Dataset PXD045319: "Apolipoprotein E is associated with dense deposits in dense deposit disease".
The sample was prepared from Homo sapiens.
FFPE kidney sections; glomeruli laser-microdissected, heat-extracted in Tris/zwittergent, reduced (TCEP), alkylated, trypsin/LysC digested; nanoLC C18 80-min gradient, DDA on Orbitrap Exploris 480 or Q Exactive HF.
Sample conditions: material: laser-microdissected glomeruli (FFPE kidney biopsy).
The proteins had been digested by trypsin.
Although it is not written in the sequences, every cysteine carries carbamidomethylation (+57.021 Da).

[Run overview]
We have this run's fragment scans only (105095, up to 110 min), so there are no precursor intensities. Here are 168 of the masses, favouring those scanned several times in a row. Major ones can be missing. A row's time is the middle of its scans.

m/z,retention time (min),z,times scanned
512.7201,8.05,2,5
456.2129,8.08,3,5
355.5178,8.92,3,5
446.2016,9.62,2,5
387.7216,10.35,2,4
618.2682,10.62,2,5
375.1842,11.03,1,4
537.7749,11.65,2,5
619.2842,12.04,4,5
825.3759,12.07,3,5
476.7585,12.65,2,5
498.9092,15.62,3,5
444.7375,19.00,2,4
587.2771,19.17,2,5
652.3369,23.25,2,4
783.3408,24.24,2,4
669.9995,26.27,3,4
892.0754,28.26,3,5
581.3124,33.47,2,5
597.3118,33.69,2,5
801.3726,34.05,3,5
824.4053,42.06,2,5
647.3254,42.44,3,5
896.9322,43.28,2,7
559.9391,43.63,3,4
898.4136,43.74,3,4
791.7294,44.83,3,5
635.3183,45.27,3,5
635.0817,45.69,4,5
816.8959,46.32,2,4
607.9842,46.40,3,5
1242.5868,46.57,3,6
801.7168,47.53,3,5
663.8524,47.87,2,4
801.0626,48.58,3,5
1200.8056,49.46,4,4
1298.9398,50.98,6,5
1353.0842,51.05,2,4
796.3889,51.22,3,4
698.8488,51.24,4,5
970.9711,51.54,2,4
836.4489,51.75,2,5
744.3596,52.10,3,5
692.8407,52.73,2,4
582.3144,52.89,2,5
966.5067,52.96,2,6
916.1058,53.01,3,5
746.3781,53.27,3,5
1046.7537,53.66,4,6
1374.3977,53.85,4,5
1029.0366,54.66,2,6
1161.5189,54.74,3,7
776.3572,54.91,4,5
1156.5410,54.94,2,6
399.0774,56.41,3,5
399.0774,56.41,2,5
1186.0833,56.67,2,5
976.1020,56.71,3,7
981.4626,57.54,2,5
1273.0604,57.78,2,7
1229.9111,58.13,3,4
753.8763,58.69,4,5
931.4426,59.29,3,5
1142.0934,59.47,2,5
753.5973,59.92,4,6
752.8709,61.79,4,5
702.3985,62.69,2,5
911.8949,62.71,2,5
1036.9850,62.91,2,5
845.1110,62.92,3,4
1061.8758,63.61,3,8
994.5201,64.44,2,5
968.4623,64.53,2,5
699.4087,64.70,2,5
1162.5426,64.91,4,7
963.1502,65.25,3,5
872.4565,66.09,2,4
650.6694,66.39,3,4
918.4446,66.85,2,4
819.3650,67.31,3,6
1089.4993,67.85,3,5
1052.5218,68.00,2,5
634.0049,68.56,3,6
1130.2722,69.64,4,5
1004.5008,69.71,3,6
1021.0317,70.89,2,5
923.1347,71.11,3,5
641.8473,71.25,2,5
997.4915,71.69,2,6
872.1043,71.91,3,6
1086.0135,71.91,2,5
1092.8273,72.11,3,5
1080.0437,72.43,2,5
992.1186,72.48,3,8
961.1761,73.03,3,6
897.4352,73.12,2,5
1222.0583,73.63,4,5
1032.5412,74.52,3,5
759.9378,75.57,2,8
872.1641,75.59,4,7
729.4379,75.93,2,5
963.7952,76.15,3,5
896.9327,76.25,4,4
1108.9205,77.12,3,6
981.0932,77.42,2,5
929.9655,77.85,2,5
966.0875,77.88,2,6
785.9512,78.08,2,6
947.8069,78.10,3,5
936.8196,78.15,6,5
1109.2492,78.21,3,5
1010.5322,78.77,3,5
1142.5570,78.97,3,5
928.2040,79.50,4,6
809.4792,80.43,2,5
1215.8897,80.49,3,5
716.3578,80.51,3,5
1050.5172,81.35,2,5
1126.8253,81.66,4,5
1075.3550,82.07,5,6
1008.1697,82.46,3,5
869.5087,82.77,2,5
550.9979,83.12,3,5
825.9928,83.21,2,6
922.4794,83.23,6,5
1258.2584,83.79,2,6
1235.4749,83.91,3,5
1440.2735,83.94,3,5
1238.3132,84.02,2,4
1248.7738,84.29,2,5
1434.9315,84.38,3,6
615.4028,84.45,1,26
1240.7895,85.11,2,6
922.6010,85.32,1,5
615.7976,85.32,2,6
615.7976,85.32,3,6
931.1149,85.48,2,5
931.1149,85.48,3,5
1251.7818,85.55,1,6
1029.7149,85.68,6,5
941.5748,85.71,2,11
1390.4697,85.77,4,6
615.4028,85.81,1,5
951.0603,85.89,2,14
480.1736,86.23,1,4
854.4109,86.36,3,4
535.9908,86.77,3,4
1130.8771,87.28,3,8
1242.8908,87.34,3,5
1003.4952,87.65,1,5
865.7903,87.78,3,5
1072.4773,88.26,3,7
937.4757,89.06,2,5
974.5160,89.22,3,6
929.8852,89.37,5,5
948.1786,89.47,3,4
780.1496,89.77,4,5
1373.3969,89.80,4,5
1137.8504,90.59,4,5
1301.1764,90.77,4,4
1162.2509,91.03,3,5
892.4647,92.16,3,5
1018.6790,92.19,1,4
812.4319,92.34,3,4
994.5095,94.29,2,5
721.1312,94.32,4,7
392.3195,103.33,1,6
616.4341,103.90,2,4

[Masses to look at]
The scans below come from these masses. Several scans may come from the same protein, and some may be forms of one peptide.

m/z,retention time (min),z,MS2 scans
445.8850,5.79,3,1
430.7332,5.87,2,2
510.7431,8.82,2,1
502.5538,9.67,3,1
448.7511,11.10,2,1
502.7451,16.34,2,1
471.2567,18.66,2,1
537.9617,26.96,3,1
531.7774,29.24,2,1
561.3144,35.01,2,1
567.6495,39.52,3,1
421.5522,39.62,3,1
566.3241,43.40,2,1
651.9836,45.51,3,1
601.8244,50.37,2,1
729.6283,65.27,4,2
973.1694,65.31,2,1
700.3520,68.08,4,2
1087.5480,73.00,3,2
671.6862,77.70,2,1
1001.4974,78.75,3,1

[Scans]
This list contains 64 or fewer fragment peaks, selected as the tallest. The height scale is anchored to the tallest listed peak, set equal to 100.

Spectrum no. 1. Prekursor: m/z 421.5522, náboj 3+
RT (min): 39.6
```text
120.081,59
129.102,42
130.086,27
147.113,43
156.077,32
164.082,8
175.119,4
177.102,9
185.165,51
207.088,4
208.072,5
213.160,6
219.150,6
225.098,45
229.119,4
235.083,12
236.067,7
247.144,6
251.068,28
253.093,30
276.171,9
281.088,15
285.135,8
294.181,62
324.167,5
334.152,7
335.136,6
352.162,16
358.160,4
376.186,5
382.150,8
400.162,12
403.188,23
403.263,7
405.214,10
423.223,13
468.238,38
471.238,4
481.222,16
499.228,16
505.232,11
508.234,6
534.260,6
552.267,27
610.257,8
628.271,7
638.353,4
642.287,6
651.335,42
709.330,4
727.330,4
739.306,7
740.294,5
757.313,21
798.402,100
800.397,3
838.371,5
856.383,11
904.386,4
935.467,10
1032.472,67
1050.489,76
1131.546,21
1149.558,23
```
Assignment: LVS[Formyl]HFVEEFK
How sure: very likely
Source protein: Heat shock 70 kDa protein 1-like (HSPA1L, P34931)
Matched peaks: 120.08 -> imm F, 129.10 -> y1-18, 130.09 -> y1-17, 147.11 -> y1, 185.17 -> a2, 213.16 -> b2, 219.15 -> int(FV-28), 225.10 -> int(S[Formyl]H-28), 229.12 -> int(VE), 235.08 -> int(S[Formyl]H-18), 247.14 -> int(FV), 253.09 -> int(S[Formyl]H), 276.17 -> y2-18, 285.14 -> int(HF), 294.18 -> y2, 334.15 -> int(VS[Formyl]H-18), 352.16 -> int(VS[Formyl]H), 358.16 -> int(VEE), 376.19 -> int(FVE), 382.15 -> int(S[Formyl]HF-18), 400.16 -> int(S[Formyl]HF), 405.21 -> y3-18, 423.22 -> y3, 468.24 -> y7^2+, 499.23 -> int(VS[Formyl]HF), 505.23 -> int(FVEE), 534.26 -> y4-18, 552.27 -> y4, 651.34 -> y5, 798.40 -> y6, 935.47 -> y7, 1032.47 -> y8-18, 1050.49 -> y8, 1131.55 -> y9-18, 1149.56 -> y9

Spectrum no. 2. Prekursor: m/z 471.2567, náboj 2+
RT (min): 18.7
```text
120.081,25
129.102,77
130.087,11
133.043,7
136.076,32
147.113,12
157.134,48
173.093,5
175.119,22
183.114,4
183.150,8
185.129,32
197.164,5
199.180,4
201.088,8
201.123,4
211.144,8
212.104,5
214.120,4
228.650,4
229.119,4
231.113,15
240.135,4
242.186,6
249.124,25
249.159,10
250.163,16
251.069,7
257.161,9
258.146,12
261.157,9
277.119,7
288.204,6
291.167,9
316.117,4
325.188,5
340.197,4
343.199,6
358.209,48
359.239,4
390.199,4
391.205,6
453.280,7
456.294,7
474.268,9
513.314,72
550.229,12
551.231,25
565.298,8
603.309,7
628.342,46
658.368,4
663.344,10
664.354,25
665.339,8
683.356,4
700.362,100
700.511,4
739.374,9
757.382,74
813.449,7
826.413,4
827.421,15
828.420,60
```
Assignment: LAEDGPAIR
How sure: near certain
Source protein: Membrane-associated guanylate kinase, WW and PDZ domain-containing protein 2 (MAGI2, Q86UL8)
Matched peaks: 157.13 -> a2, 175.12 -> y1, 185.13 -> b2, 228.65 -> y4^2+, 257.16 -> y5^2+, 288.20 -> y2, 316.12 -> int(AED), 359.24 -> y3, 456.29 -> y4, 513.31 -> y5, 628.34 -> y6, 739.37 -> y7-18, 757.38 -> y7, 828.42 -> y8
Another precursor seems to contribute: KLPEELGR (2+, m/z 471.27): 242.19 -> b2, 474.27 -> y4, 603.31 -> y5, 700.36 -> y6, 813.45 -> y7

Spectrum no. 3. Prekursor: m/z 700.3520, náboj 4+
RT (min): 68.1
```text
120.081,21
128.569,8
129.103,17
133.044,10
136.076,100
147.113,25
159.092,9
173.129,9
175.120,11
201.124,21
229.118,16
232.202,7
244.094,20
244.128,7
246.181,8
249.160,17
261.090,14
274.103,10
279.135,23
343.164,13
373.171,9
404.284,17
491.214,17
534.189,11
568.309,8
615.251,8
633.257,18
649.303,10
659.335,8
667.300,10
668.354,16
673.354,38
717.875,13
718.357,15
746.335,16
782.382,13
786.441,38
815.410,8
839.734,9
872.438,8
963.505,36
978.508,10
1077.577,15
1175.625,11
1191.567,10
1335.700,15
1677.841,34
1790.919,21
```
Assignment: METGDVIVYINEVCVLGHTHADVVK
How sure: near certain
Source protein: Membrane-associated guanylate kinase, WW and PDZ domain-containing protein 2 (MAGI2, Q86UL8)
Matched peaks: 129.10 -> y1-18, 133.04 -> imm C(cam), 136.08 -> imm Y, 147.11 -> y1, 173.13 -> y3^2+, 201.12 -> int(EV-28), 229.12 -> int(EV), 244.09 -> int(NE), 246.18 -> y2, 261.09 -> b2, 274.10 -> int(TGD), 343.16 -> int(NEV), 373.17 -> int(TGDV), 534.19 -> b5, 615.25 -> b6-18, 633.26 -> b6, 659.34 -> y12-18^2+, 668.35 -> y12^2+, 717.88 -> y13^2+, 746.34 -> b7, 963.51 -> y9, 1335.70 -> y12, 1677.84 -> y15, 1790.92 -> y16

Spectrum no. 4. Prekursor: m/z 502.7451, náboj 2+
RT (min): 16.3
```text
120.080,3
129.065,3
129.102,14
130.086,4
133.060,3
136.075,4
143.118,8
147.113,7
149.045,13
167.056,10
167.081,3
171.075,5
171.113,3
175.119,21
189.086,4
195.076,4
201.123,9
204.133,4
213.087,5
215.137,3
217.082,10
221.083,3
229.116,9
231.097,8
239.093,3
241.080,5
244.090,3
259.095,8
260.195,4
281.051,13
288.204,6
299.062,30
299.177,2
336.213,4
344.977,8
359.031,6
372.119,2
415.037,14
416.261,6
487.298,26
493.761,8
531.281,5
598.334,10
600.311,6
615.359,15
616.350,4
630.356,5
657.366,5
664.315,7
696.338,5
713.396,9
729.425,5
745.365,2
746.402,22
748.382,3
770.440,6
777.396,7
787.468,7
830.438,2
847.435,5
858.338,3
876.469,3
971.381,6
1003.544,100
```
Assignment: EEMQAQLR
How sure: near certain
Source protein: SUN domain-containing protein 2 (SUN2, Q9UH99)
Matched peaks: 175.12 -> y1, 231.10 -> a2, 241.08 -> b2-18, 259.10 -> b2, 288.20 -> y2, 372.12 -> b3-18, 416.26 -> y3, 487.30 -> y4, 598.33 -> y5-17, 615.36 -> y5, 746.40 -> y6

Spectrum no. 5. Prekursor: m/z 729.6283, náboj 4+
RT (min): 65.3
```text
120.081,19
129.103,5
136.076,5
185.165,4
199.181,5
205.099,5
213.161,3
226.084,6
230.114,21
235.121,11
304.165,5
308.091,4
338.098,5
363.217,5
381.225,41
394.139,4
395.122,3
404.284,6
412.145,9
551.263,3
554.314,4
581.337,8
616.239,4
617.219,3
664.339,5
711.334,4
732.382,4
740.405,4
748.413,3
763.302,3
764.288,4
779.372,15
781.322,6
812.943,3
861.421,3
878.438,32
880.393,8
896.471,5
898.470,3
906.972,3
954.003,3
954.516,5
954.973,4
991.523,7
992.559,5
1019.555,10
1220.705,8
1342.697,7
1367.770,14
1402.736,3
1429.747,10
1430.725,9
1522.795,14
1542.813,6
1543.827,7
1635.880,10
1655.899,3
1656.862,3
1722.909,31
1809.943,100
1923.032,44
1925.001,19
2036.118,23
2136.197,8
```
Assignment: ENEGFGFVIISSLNRPESGSTITVPHK
How sure: very likely
Source protein: Membrane-associated guanylate kinase, WW and PDZ domain-containing protein 2 (MAGI2, Q86UL8)
Matched peaks: 120.08 -> imm F, 129.10 -> y1-18, 185.17 -> int(VI-28), 205.10 -> int(GF), 213.16 -> int(VI), 226.08 -> b2-18, 235.12 -> int(PH), 304.17 -> int(GFV), 363.22 -> y3-18, 381.23 -> y3, 412.15 -> b4-18, 581.34 -> y5, 616.24 -> b6-18, 617.22 -> b6-17, 763.30 -> b7-18, 764.29 -> b7-17, 781.32 -> b7, 880.39 -> b8, 896.47 -> y17-18^2+, 1522.80 -> y14, 1635.88 -> y15, 1722.91 -> y16, 1809.94 -> y17, 1923.03 -> y18, 2036.12 -> y19

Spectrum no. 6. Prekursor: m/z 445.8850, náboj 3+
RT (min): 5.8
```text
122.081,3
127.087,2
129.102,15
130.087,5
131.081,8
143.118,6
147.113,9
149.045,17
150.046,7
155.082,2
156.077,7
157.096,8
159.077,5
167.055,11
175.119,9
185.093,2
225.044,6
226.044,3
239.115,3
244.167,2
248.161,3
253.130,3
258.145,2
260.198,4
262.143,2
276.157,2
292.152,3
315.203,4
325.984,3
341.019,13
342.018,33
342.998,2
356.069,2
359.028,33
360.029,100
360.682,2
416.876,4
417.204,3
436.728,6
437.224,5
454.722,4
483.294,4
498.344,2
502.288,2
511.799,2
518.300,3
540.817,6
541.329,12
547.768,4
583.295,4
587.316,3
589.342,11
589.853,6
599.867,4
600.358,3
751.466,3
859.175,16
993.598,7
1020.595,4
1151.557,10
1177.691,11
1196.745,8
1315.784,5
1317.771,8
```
Assignment: SPGSVSTHHSSPR
How sure: very likely
Source protein: Membrane-associated guanylate kinase, WW and PDZ domain-containing protein 2 (MAGI2, Q86UL8)
Matched peaks: 157.10 -> a2, 175.12 -> y1, 185.09 -> b2, 292.15 -> y5^2+, 360.68 -> y6^2+, 416.88 -> y12^3+, 454.72 -> y8^2+, 547.77 -> y10^2+, 583.30 -> y5, 1151.56 -> y11

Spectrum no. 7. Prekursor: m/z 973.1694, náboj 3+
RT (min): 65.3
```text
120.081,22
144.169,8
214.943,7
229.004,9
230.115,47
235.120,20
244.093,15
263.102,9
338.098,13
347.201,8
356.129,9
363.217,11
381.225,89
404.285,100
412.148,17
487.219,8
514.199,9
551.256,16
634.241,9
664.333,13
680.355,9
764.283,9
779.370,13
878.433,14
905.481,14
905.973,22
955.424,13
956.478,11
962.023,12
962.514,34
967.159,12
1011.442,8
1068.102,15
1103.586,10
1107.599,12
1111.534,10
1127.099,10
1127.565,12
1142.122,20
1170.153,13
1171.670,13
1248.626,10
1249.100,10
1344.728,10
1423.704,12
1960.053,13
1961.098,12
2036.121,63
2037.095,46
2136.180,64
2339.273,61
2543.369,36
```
Assignment: ENEGFGFVIISSLNRPESGSTITVPHK selected as M+2
How sure: very likely
Source protein: Membrane-associated guanylate kinase, WW and PDZ domain-containing protein 2 (MAGI2, Q86UL8)
Matched peaks: 120.08 -> imm F, 244.09 -> b2, 363.22 -> y3-18, 381.23 -> y3, 412.15 -> b4-18, 634.24 -> b6, 764.28 -> b7-17, 905.48 -> y17^2+, 962.02 -> y18^2+, 1068.10 -> y20^2+, 1111.53 -> b21^2+, 1170.15 -> y22^2+, 2036.12 -> y19, 2339.27 -> y22, 2543.37 -> y24

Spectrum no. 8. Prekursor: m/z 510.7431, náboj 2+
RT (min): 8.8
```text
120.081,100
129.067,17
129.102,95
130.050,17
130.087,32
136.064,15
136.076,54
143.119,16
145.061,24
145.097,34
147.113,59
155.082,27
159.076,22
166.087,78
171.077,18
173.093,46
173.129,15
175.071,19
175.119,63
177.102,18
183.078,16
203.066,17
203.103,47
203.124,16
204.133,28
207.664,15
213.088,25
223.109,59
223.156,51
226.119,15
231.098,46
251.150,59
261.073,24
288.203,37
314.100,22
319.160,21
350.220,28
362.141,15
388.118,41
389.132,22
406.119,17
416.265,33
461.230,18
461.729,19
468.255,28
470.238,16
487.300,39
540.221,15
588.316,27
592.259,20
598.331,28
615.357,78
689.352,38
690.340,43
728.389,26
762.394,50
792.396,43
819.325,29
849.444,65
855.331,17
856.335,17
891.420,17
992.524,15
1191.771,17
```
Compared with scan 4, this peptide measures about 16.00 Da heavier. The peaks in common include that scan's y1, y2, y3, y4 and y5. Shifted by that mass: that scan's y6 to 762.39.
Assignment: EEM[Oxidation]QAQLR
How sure: near certain
Source protein: SUN domain-containing protein 2 (SUN2, Q9UH99)
Matched peaks: 175.12 -> y1, 231.10 -> a2, 288.20 -> y2, 388.12 -> b3-18, 416.27 -> y3, 487.30 -> y4, 598.33 -> y5-17, 615.36 -> y5, 762.39 -> y6

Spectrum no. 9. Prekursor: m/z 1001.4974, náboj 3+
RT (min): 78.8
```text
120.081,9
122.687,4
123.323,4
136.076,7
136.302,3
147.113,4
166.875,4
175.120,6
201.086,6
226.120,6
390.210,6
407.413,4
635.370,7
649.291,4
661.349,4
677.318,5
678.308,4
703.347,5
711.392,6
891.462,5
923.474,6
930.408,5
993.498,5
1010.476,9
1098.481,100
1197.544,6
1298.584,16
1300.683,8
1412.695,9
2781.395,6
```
Assignment: EIAEAYLGYPVTNAVITVPAYFN[Deamidated]DSQR
How sure: likely
Source protein: Heat shock 70 kDa protein 1A (HSPA1A, P0DMV8), if the peptide is right
Matched peaks: 120.08 -> imm F, 136.08 -> imm Y, 175.12 -> y1, 201.09 -> int(AE), 390.21 -> y3, 677.32 -> b6, 930.41 -> y7, 1010.48 -> b9, 1098.48 -> y9, 1197.54 -> y10, 1298.58 -> y11

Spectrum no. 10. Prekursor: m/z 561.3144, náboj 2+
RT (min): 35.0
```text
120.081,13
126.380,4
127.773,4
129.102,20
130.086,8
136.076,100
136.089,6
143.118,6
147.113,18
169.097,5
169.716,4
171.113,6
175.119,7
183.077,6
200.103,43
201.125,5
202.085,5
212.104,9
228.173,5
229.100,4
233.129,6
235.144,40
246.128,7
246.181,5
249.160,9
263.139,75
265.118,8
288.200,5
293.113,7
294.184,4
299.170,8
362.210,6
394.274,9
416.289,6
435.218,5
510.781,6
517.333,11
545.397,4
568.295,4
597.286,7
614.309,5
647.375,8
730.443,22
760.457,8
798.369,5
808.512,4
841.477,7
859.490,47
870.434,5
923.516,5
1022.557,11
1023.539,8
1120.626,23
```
Assignment: VYENVTGLVK
How sure: near certain
Source protein: Focal adhesion kinase 1 (PTK2, Q05397)
Matched peaks: 129.10 -> y1-18, 130.09 -> y1-17, 136.08 -> imm Y, 143.12 -> int(GL-28), 147.11 -> y1, 171.11 -> int(GL), 201.13 -> int(VT), 235.14 -> a2, 246.18 -> y2, 263.14 -> b2, 265.12 -> int(YE-28), 293.11 -> int(YE), 416.29 -> y4, 517.33 -> y5, 730.44 -> y7, 841.48 -> y8-18, 859.49 -> y8, 1022.56 -> y9

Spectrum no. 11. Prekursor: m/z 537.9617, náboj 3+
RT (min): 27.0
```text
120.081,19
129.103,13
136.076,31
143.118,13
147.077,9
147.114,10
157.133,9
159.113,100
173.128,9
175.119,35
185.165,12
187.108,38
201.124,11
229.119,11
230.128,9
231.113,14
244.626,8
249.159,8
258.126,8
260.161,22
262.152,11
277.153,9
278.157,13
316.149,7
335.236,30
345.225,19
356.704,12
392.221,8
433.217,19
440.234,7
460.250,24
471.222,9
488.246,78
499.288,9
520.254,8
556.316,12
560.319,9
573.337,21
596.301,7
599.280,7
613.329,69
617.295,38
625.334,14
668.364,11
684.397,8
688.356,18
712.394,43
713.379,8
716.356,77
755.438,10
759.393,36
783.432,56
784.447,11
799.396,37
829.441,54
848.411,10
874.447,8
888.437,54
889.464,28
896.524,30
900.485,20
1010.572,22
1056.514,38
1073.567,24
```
Assignment: K[Methyl]VGAENVAIVEPSER
How sure: likely
Other candidates: KVGAE[Methyl]NVAIVEPSER (long shot)
Source protein: Sulfide:quinone oxidoreductase, mitochondrial (SQOR, Q9Y6N5)
Matched peaks for the first candidate: 175.12 -> y1, 244.63 -> y4^2+, 356.70 -> b7^2+, 392.22 -> b8^2+, 471.22 -> y4-17, 488.25 -> y4, 499.29 -> b5, 596.30 -> b6-17, 599.28 -> y5-18, 613.33 -> b6, 617.30 -> y5, 712.39 -> b7, 716.36 -> y6, 755.44 -> a8, 783.43 -> b8, 829.44 -> y7, 896.52 -> b9, 900.49 -> y8

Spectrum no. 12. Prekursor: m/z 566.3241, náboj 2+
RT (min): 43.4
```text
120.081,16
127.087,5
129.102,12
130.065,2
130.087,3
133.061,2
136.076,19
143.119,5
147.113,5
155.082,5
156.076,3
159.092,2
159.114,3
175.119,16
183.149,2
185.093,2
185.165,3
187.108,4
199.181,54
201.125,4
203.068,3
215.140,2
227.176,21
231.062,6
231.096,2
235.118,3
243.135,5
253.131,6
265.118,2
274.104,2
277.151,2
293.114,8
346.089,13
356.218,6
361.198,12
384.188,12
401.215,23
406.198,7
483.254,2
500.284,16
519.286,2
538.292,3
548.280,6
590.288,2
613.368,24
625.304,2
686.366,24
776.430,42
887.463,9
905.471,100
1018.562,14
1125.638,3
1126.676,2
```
Assignment: IIEYLVPER
How sure: near certain
Source protein: Formimidoyltransferase-cyclodeaminase (FTCD, O95954)
Matched peaks: 136.08 -> imm Y, 175.12 -> y1, 199.18 -> a2, 215.14 -> int(IE-28), 227.18 -> b2, 243.14 -> int(IE), 265.12 -> int(EY-28), 293.11 -> int(EY), 356.22 -> b3, 384.19 -> y3-17, 401.22 -> y3, 406.20 -> int(IEY), 483.25 -> y4-17, 500.28 -> y4, 519.29 -> b4, 613.37 -> y5, 776.43 -> y6, 887.46 -> y7-18, 905.47 -> y7, 1018.56 -> y8

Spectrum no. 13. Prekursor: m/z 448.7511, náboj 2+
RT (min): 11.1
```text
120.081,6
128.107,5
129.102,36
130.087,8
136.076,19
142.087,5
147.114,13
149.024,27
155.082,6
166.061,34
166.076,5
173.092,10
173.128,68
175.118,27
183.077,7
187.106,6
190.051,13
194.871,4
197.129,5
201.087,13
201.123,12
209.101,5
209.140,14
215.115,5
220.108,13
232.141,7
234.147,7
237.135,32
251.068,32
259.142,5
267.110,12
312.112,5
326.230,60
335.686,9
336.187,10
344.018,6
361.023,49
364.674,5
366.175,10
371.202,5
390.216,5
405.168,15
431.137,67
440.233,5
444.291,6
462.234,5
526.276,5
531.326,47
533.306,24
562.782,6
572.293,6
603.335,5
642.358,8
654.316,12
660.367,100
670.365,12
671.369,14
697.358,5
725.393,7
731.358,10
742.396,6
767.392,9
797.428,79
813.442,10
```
Assignment: VHESVIGR
How sure: near certain
Source protein: Membrane-associated guanylate kinase, WW and PDZ domain-containing protein 2 (MAGI2, Q86UL8)
Matched peaks: 175.12 -> y1, 209.14 -> a2, 215.12 -> y2-17, 232.14 -> y2, 237.14 -> b2, 366.18 -> b3, 390.22 -> y7-18^2+, 440.23 -> precursor-17^2+, 444.29 -> y4, 531.33 -> y5, 642.36 -> y6-18, 660.37 -> y6, 797.43 -> y7

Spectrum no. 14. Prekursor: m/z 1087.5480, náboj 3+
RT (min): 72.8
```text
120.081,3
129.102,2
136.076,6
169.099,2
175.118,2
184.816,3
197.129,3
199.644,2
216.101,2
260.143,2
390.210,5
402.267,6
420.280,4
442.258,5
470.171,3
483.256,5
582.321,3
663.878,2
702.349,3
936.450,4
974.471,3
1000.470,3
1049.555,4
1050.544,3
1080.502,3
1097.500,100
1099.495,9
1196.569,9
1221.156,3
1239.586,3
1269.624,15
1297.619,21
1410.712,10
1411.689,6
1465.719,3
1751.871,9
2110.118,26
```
Assignment: MKEIAEAYLGYPVTNAVITVPAYFNDSQR
How sure: very likely
Source protein: Heat shock 70 kDa protein 1A (HSPA1A, P0DMV8)
Matched peaks: 120.08 -> imm F, 136.08 -> imm Y, 169.10 -> int(PA), 175.12 -> y1, 197.13 -> int(PV), 260.14 -> b2, 390.21 -> y3, 483.26 -> int(PVTNA), 582.32 -> int(PVTNAV), 702.35 -> b6, 936.45 -> b8, 1097.50 -> y9, 1196.57 -> y10, 1269.62 -> b11, 1297.62 -> y11, 1410.71 -> y12, 1751.87 -> b16

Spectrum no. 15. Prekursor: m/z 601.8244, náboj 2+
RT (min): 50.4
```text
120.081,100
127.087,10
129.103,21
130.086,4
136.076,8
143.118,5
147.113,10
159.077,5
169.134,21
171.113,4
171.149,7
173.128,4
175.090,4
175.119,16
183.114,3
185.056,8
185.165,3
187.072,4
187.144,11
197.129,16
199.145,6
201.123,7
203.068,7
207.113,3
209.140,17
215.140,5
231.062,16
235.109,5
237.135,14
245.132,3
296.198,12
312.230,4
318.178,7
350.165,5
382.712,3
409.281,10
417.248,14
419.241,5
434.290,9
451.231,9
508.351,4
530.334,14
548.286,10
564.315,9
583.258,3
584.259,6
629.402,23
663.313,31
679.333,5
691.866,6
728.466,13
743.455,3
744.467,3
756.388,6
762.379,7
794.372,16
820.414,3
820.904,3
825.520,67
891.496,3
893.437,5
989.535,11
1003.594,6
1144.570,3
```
Assignment: DDFPVVLVGNK
How sure: near certain
Source protein: Ras-related protein R-Ras (RRAS, P10301)
Matched peaks: 120.08 -> imm F, 129.10 -> y1-18, 130.09 -> y1-17, 147.11 -> y1, 169.13 -> int(PV-28), 171.15 -> int(VV-28), 197.13 -> int(PV), 199.15 -> int(VV), 203.07 -> a2, 231.06 -> b2, 296.20 -> int(PVV), 312.23 -> int(VVL), 318.18 -> y3, 409.28 -> int(PVVL), 417.25 -> y4, 508.35 -> int(PVVLV), 530.33 -> y5, 629.40 -> y6, 728.47 -> y7, 825.52 -> y8

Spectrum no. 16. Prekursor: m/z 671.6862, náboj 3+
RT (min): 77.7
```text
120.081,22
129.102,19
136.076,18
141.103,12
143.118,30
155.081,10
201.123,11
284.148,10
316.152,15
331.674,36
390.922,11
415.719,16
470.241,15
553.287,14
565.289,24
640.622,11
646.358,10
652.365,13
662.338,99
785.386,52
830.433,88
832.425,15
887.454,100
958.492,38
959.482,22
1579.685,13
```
Assignment: LDSSHKRDIEGMGVPEIK selected as M+2
How sure: toss-up
Source protein: Ryanodine receptor 3 (RYR3, Q15413), if the peptide is right
Matched peaks: 129.10 -> y1-18, 201.12 -> a2, 316.15 -> b3, 415.72 -> y8^2+, 470.24 -> b8^2+, 830.43 -> y8, 959.48 -> y9

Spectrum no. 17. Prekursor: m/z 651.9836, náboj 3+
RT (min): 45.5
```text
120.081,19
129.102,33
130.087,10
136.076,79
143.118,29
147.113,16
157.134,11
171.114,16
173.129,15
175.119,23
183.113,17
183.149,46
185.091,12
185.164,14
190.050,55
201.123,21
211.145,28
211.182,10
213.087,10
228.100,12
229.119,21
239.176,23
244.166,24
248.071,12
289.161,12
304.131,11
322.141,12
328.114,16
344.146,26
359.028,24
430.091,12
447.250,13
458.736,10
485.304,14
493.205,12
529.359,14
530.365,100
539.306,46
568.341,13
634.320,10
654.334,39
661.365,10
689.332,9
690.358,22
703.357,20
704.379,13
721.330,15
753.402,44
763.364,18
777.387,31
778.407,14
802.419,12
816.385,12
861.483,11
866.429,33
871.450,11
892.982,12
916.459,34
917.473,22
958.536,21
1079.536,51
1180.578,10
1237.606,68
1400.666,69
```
Assignment: IDDPIYGTYYVDHINR
How sure: near certain
Source protein: Membrane-associated guanylate kinase, WW and PDZ domain-containing protein 2 (MAGI2, Q86UL8)
Matched peaks: 136.08 -> imm Y, 175.12 -> y1, 201.12 -> a2, 229.12 -> b2, 289.16 -> y2, 304.13 -> int(YGT-18), 322.14 -> int(YGT), 328.11 -> int(DDP), 344.15 -> b3, 458.74 -> y7^2+, 539.31 -> y4, 654.33 -> y5, 753.40 -> y6, 916.46 -> y7, 1079.54 -> y8, 1180.58 -> y9, 1237.61 -> y10, 1400.67 -> y11

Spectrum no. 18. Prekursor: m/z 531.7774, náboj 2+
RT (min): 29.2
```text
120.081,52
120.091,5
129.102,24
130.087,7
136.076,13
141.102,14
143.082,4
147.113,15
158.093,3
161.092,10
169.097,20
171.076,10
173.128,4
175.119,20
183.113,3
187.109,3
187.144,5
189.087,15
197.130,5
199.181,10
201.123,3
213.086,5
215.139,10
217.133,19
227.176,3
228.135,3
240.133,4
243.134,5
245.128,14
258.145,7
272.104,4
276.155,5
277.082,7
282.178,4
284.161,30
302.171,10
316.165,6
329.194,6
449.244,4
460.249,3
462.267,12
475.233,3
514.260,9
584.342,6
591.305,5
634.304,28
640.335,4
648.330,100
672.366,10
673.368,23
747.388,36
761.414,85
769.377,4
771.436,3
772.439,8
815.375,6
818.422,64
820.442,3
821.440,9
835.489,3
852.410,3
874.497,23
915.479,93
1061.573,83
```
Assignment: FPALTQEQ[Deamidated]K
How sure: near certain
Source protein: Fructose-bisphosphate aldolase B (ALDOB, P05062)
Matched peaks: 120.08 -> imm F, 129.10 -> y1-18, 130.09 -> y1-17, 147.11 -> y1, 217.13 -> a2, 245.13 -> b2, 258.15 -> y2-18, 276.16 -> y2, 282.18 -> int(PAL), 316.17 -> b3, 634.30 -> y5, 747.39 -> y6, 818.42 -> y7, 915.48 -> y8

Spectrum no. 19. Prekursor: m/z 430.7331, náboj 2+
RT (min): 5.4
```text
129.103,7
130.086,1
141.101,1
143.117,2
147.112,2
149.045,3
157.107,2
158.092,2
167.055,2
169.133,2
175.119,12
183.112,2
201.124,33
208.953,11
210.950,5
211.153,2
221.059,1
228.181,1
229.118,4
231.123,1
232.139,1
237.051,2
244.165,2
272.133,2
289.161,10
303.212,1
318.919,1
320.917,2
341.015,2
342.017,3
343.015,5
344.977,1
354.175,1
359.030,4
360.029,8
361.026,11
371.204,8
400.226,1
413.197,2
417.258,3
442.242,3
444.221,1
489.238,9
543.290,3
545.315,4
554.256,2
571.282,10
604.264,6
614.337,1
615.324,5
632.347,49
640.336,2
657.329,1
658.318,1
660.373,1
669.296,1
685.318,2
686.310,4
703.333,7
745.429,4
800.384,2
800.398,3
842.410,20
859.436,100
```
Assignment: DISQNKR
How sure: near certain
Source protein: Heat shock 70 kDa protein 1A (HSPA1A, P0DMV8) (or a close relative)
Matched peaks: 157.11 -> y1-18, 158.09 -> y1-17, 175.12 -> y1, 201.12 -> a2, 229.12 -> b2, 303.21 -> y2, 400.23 -> y3-17, 417.26 -> y3, 545.32 -> y4, 614.34 -> y5-18, 615.32 -> y5-17, 632.35 -> y5, 745.43 -> y6
Another precursor seems to contribute: RVDAENR (2+, m/z 430.22): 289.16 -> y2, 371.20 -> b3, 442.24 -> b4, 489.24 -> y4, 571.28 -> b5, 604.26 -> y5, 703.33 -> y6

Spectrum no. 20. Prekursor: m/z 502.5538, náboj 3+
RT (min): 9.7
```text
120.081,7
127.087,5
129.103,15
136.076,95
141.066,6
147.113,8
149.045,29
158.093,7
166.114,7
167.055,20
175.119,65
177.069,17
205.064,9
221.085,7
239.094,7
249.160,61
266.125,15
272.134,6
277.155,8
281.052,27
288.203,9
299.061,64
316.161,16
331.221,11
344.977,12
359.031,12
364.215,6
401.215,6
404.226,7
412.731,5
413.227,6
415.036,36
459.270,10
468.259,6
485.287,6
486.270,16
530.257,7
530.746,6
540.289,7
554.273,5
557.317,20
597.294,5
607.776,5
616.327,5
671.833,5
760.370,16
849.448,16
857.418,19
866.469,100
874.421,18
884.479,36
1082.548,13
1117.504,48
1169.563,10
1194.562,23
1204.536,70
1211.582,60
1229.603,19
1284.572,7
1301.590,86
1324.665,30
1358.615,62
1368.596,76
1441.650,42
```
Assignment: M[Oxidation]GPSGGEGMEPERR
How sure: near certain
Source protein: LIM and SH3 domain protein 1 (LASP1, Q14847)
Matched peaks: 141.07 -> b2-64, 158.09 -> y1-17, 166.11 -> y2^2+, 175.12 -> y1, 177.07 -> a2, 205.06 -> b2, 331.22 -> y2, 530.75 -> y9^2+, 540.29 -> y4-17, 557.32 -> y4, 874.42 -> y7, 1117.50 -> y10, 1204.54 -> y11, 1284.57 -> y12-17, 1301.59 -> y12, 1358.62 -> y13

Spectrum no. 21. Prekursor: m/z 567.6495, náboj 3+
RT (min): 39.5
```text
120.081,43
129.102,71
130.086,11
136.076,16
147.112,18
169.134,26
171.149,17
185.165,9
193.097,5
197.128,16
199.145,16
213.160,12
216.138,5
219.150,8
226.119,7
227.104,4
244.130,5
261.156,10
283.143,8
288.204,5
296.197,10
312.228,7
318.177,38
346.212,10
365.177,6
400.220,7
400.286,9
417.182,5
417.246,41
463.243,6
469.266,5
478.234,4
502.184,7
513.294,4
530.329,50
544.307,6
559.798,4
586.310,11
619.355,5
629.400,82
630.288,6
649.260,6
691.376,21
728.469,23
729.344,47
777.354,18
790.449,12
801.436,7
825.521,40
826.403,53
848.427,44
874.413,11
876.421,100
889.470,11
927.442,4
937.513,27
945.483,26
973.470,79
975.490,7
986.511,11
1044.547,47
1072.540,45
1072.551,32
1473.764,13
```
Relative to scan 15, the neutral mass is about 498.29 Da heavier. The peaks in common include scan 15's y1, y3, y4, y5, y6, y7 and y8. Moved by the same mass: that scan's b2 to 729.34 (b6 here).
Assignment: VKDRDDFPVVLVGNK
How sure: near certain
Source protein: Ras-related protein R-Ras (RRAS, P10301)
Matched peaks: 120.08 -> imm F, 129.10 -> y1-18, 130.09 -> y1-17, 147.11 -> y1, 169.13 -> int(PV-28), 185.17 -> int(VL-28), 197.13 -> int(PV), 213.16 -> int(VL), 244.13 -> y2-17, 261.16 -> y2, 296.20 -> int(PVV), 312.23 -> int(VVL), 318.18 -> y3, 365.18 -> b6^2+, 400.22 -> y4-17, 417.25 -> y4, 478.23 -> b8-18^2+, 513.29 -> y5-17, 530.33 -> y5, 544.31 -> y10^2+, 586.31 -> b10^2+, 629.40 -> y6, 728.47 -> y7, 729.34 -> b6, 801.44 -> y14^2+, 825.52 -> y8, 848.43 -> a7, 876.42 -> b7, 945.48 -> a8, 973.47 -> b8, 1044.55 -> a9, 1072.54 -> b9, 1473.76 -> y13
Another precursor seems to contribute: VVFVFGPDKK (2+, m/z 568.33): 199.15 -> b2, 346.21 -> b3, 691.38 -> y6, 790.45 -> y7, 937.51 -> y8

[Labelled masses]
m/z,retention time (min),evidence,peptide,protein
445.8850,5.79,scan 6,SPGSVSTHHSSPR,MAGI2
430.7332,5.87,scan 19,DISQNKR,HSPA1A (or a close relative)
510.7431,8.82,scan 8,EEM[Oxidation]QAQLR,SUN2
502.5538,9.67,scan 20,M[Oxidation]GPSGGEGMEPERR,LASP1
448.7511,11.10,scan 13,VHESVIGR,MAGI2
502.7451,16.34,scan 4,EEMQAQLR,SUN2
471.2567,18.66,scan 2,LAEDGPAIR,MAGI2
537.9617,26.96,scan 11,K[Methyl]VGAENVAIVEPSER (site uncertain),SQOR
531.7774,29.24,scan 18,FPALTQEQ[Deamidated]K,ALDOB
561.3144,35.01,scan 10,VYENVTGLVK,PTK2
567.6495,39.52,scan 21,VKDRDDFPVVLVGNK,RRAS
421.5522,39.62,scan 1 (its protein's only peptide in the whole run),LVS[Formyl]HFVEEFK,HSPA1L (rests on one peptide)
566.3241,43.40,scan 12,IIEYLVPER,FTCD
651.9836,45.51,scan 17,IDDPIYGTYYVDHINR,MAGI2
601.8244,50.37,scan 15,DDFPVVLVGNK,RRAS
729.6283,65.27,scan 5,ENEGFGFVIISSLNRPESGSTITVPHK,MAGI2
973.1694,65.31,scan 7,ENEGFGFVIISSLNRPESGSTITVPHK selected as M+2,MAGI2
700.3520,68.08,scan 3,METGDVIVYINEVCVLGHTHADVVK,MAGI2
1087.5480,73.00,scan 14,MKEIAEAYLGYPVTNAVITVPAYFNDSQR,HSPA1A
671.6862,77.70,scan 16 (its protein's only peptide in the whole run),LDSSHKRDIEGMGVPEIK selected as M+2 (uncertain),"RYR3, if the peptide is right (rests on one peptide)"
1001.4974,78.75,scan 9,EIAEAYLGYPVTNAVITVPAYFN[Deamidated]DSQR (uncertain),"HSPA1A, if the peptide is right"

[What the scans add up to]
- Scans 2, 3, 5, 6, 7, 13 and 17: 6 peptides of Membrane-associated guanylate kinase, WW and PDZ domain-containing protein 2 (MAGI2, Q86UL8). These scans cover residues 15-22, 357-372, 467-491, 875-887, 927-953 and 1176-1184 of its 1455 residues.
- Scans 14 and 19: 2 peptides of Heat shock 70 kDa protein 1A (HSPA1A, P0DMV8). These scans cover residues 127-155 and 252-258 of its 641 residues. 1 of the peptides could also come from a close relative. Scan 9 may belong here too.
- Scans 15 and 21: 2 peptides of Ras-related protein R-Ras (RRAS, P10301). These scans cover residues 129-143 of its 218 residues.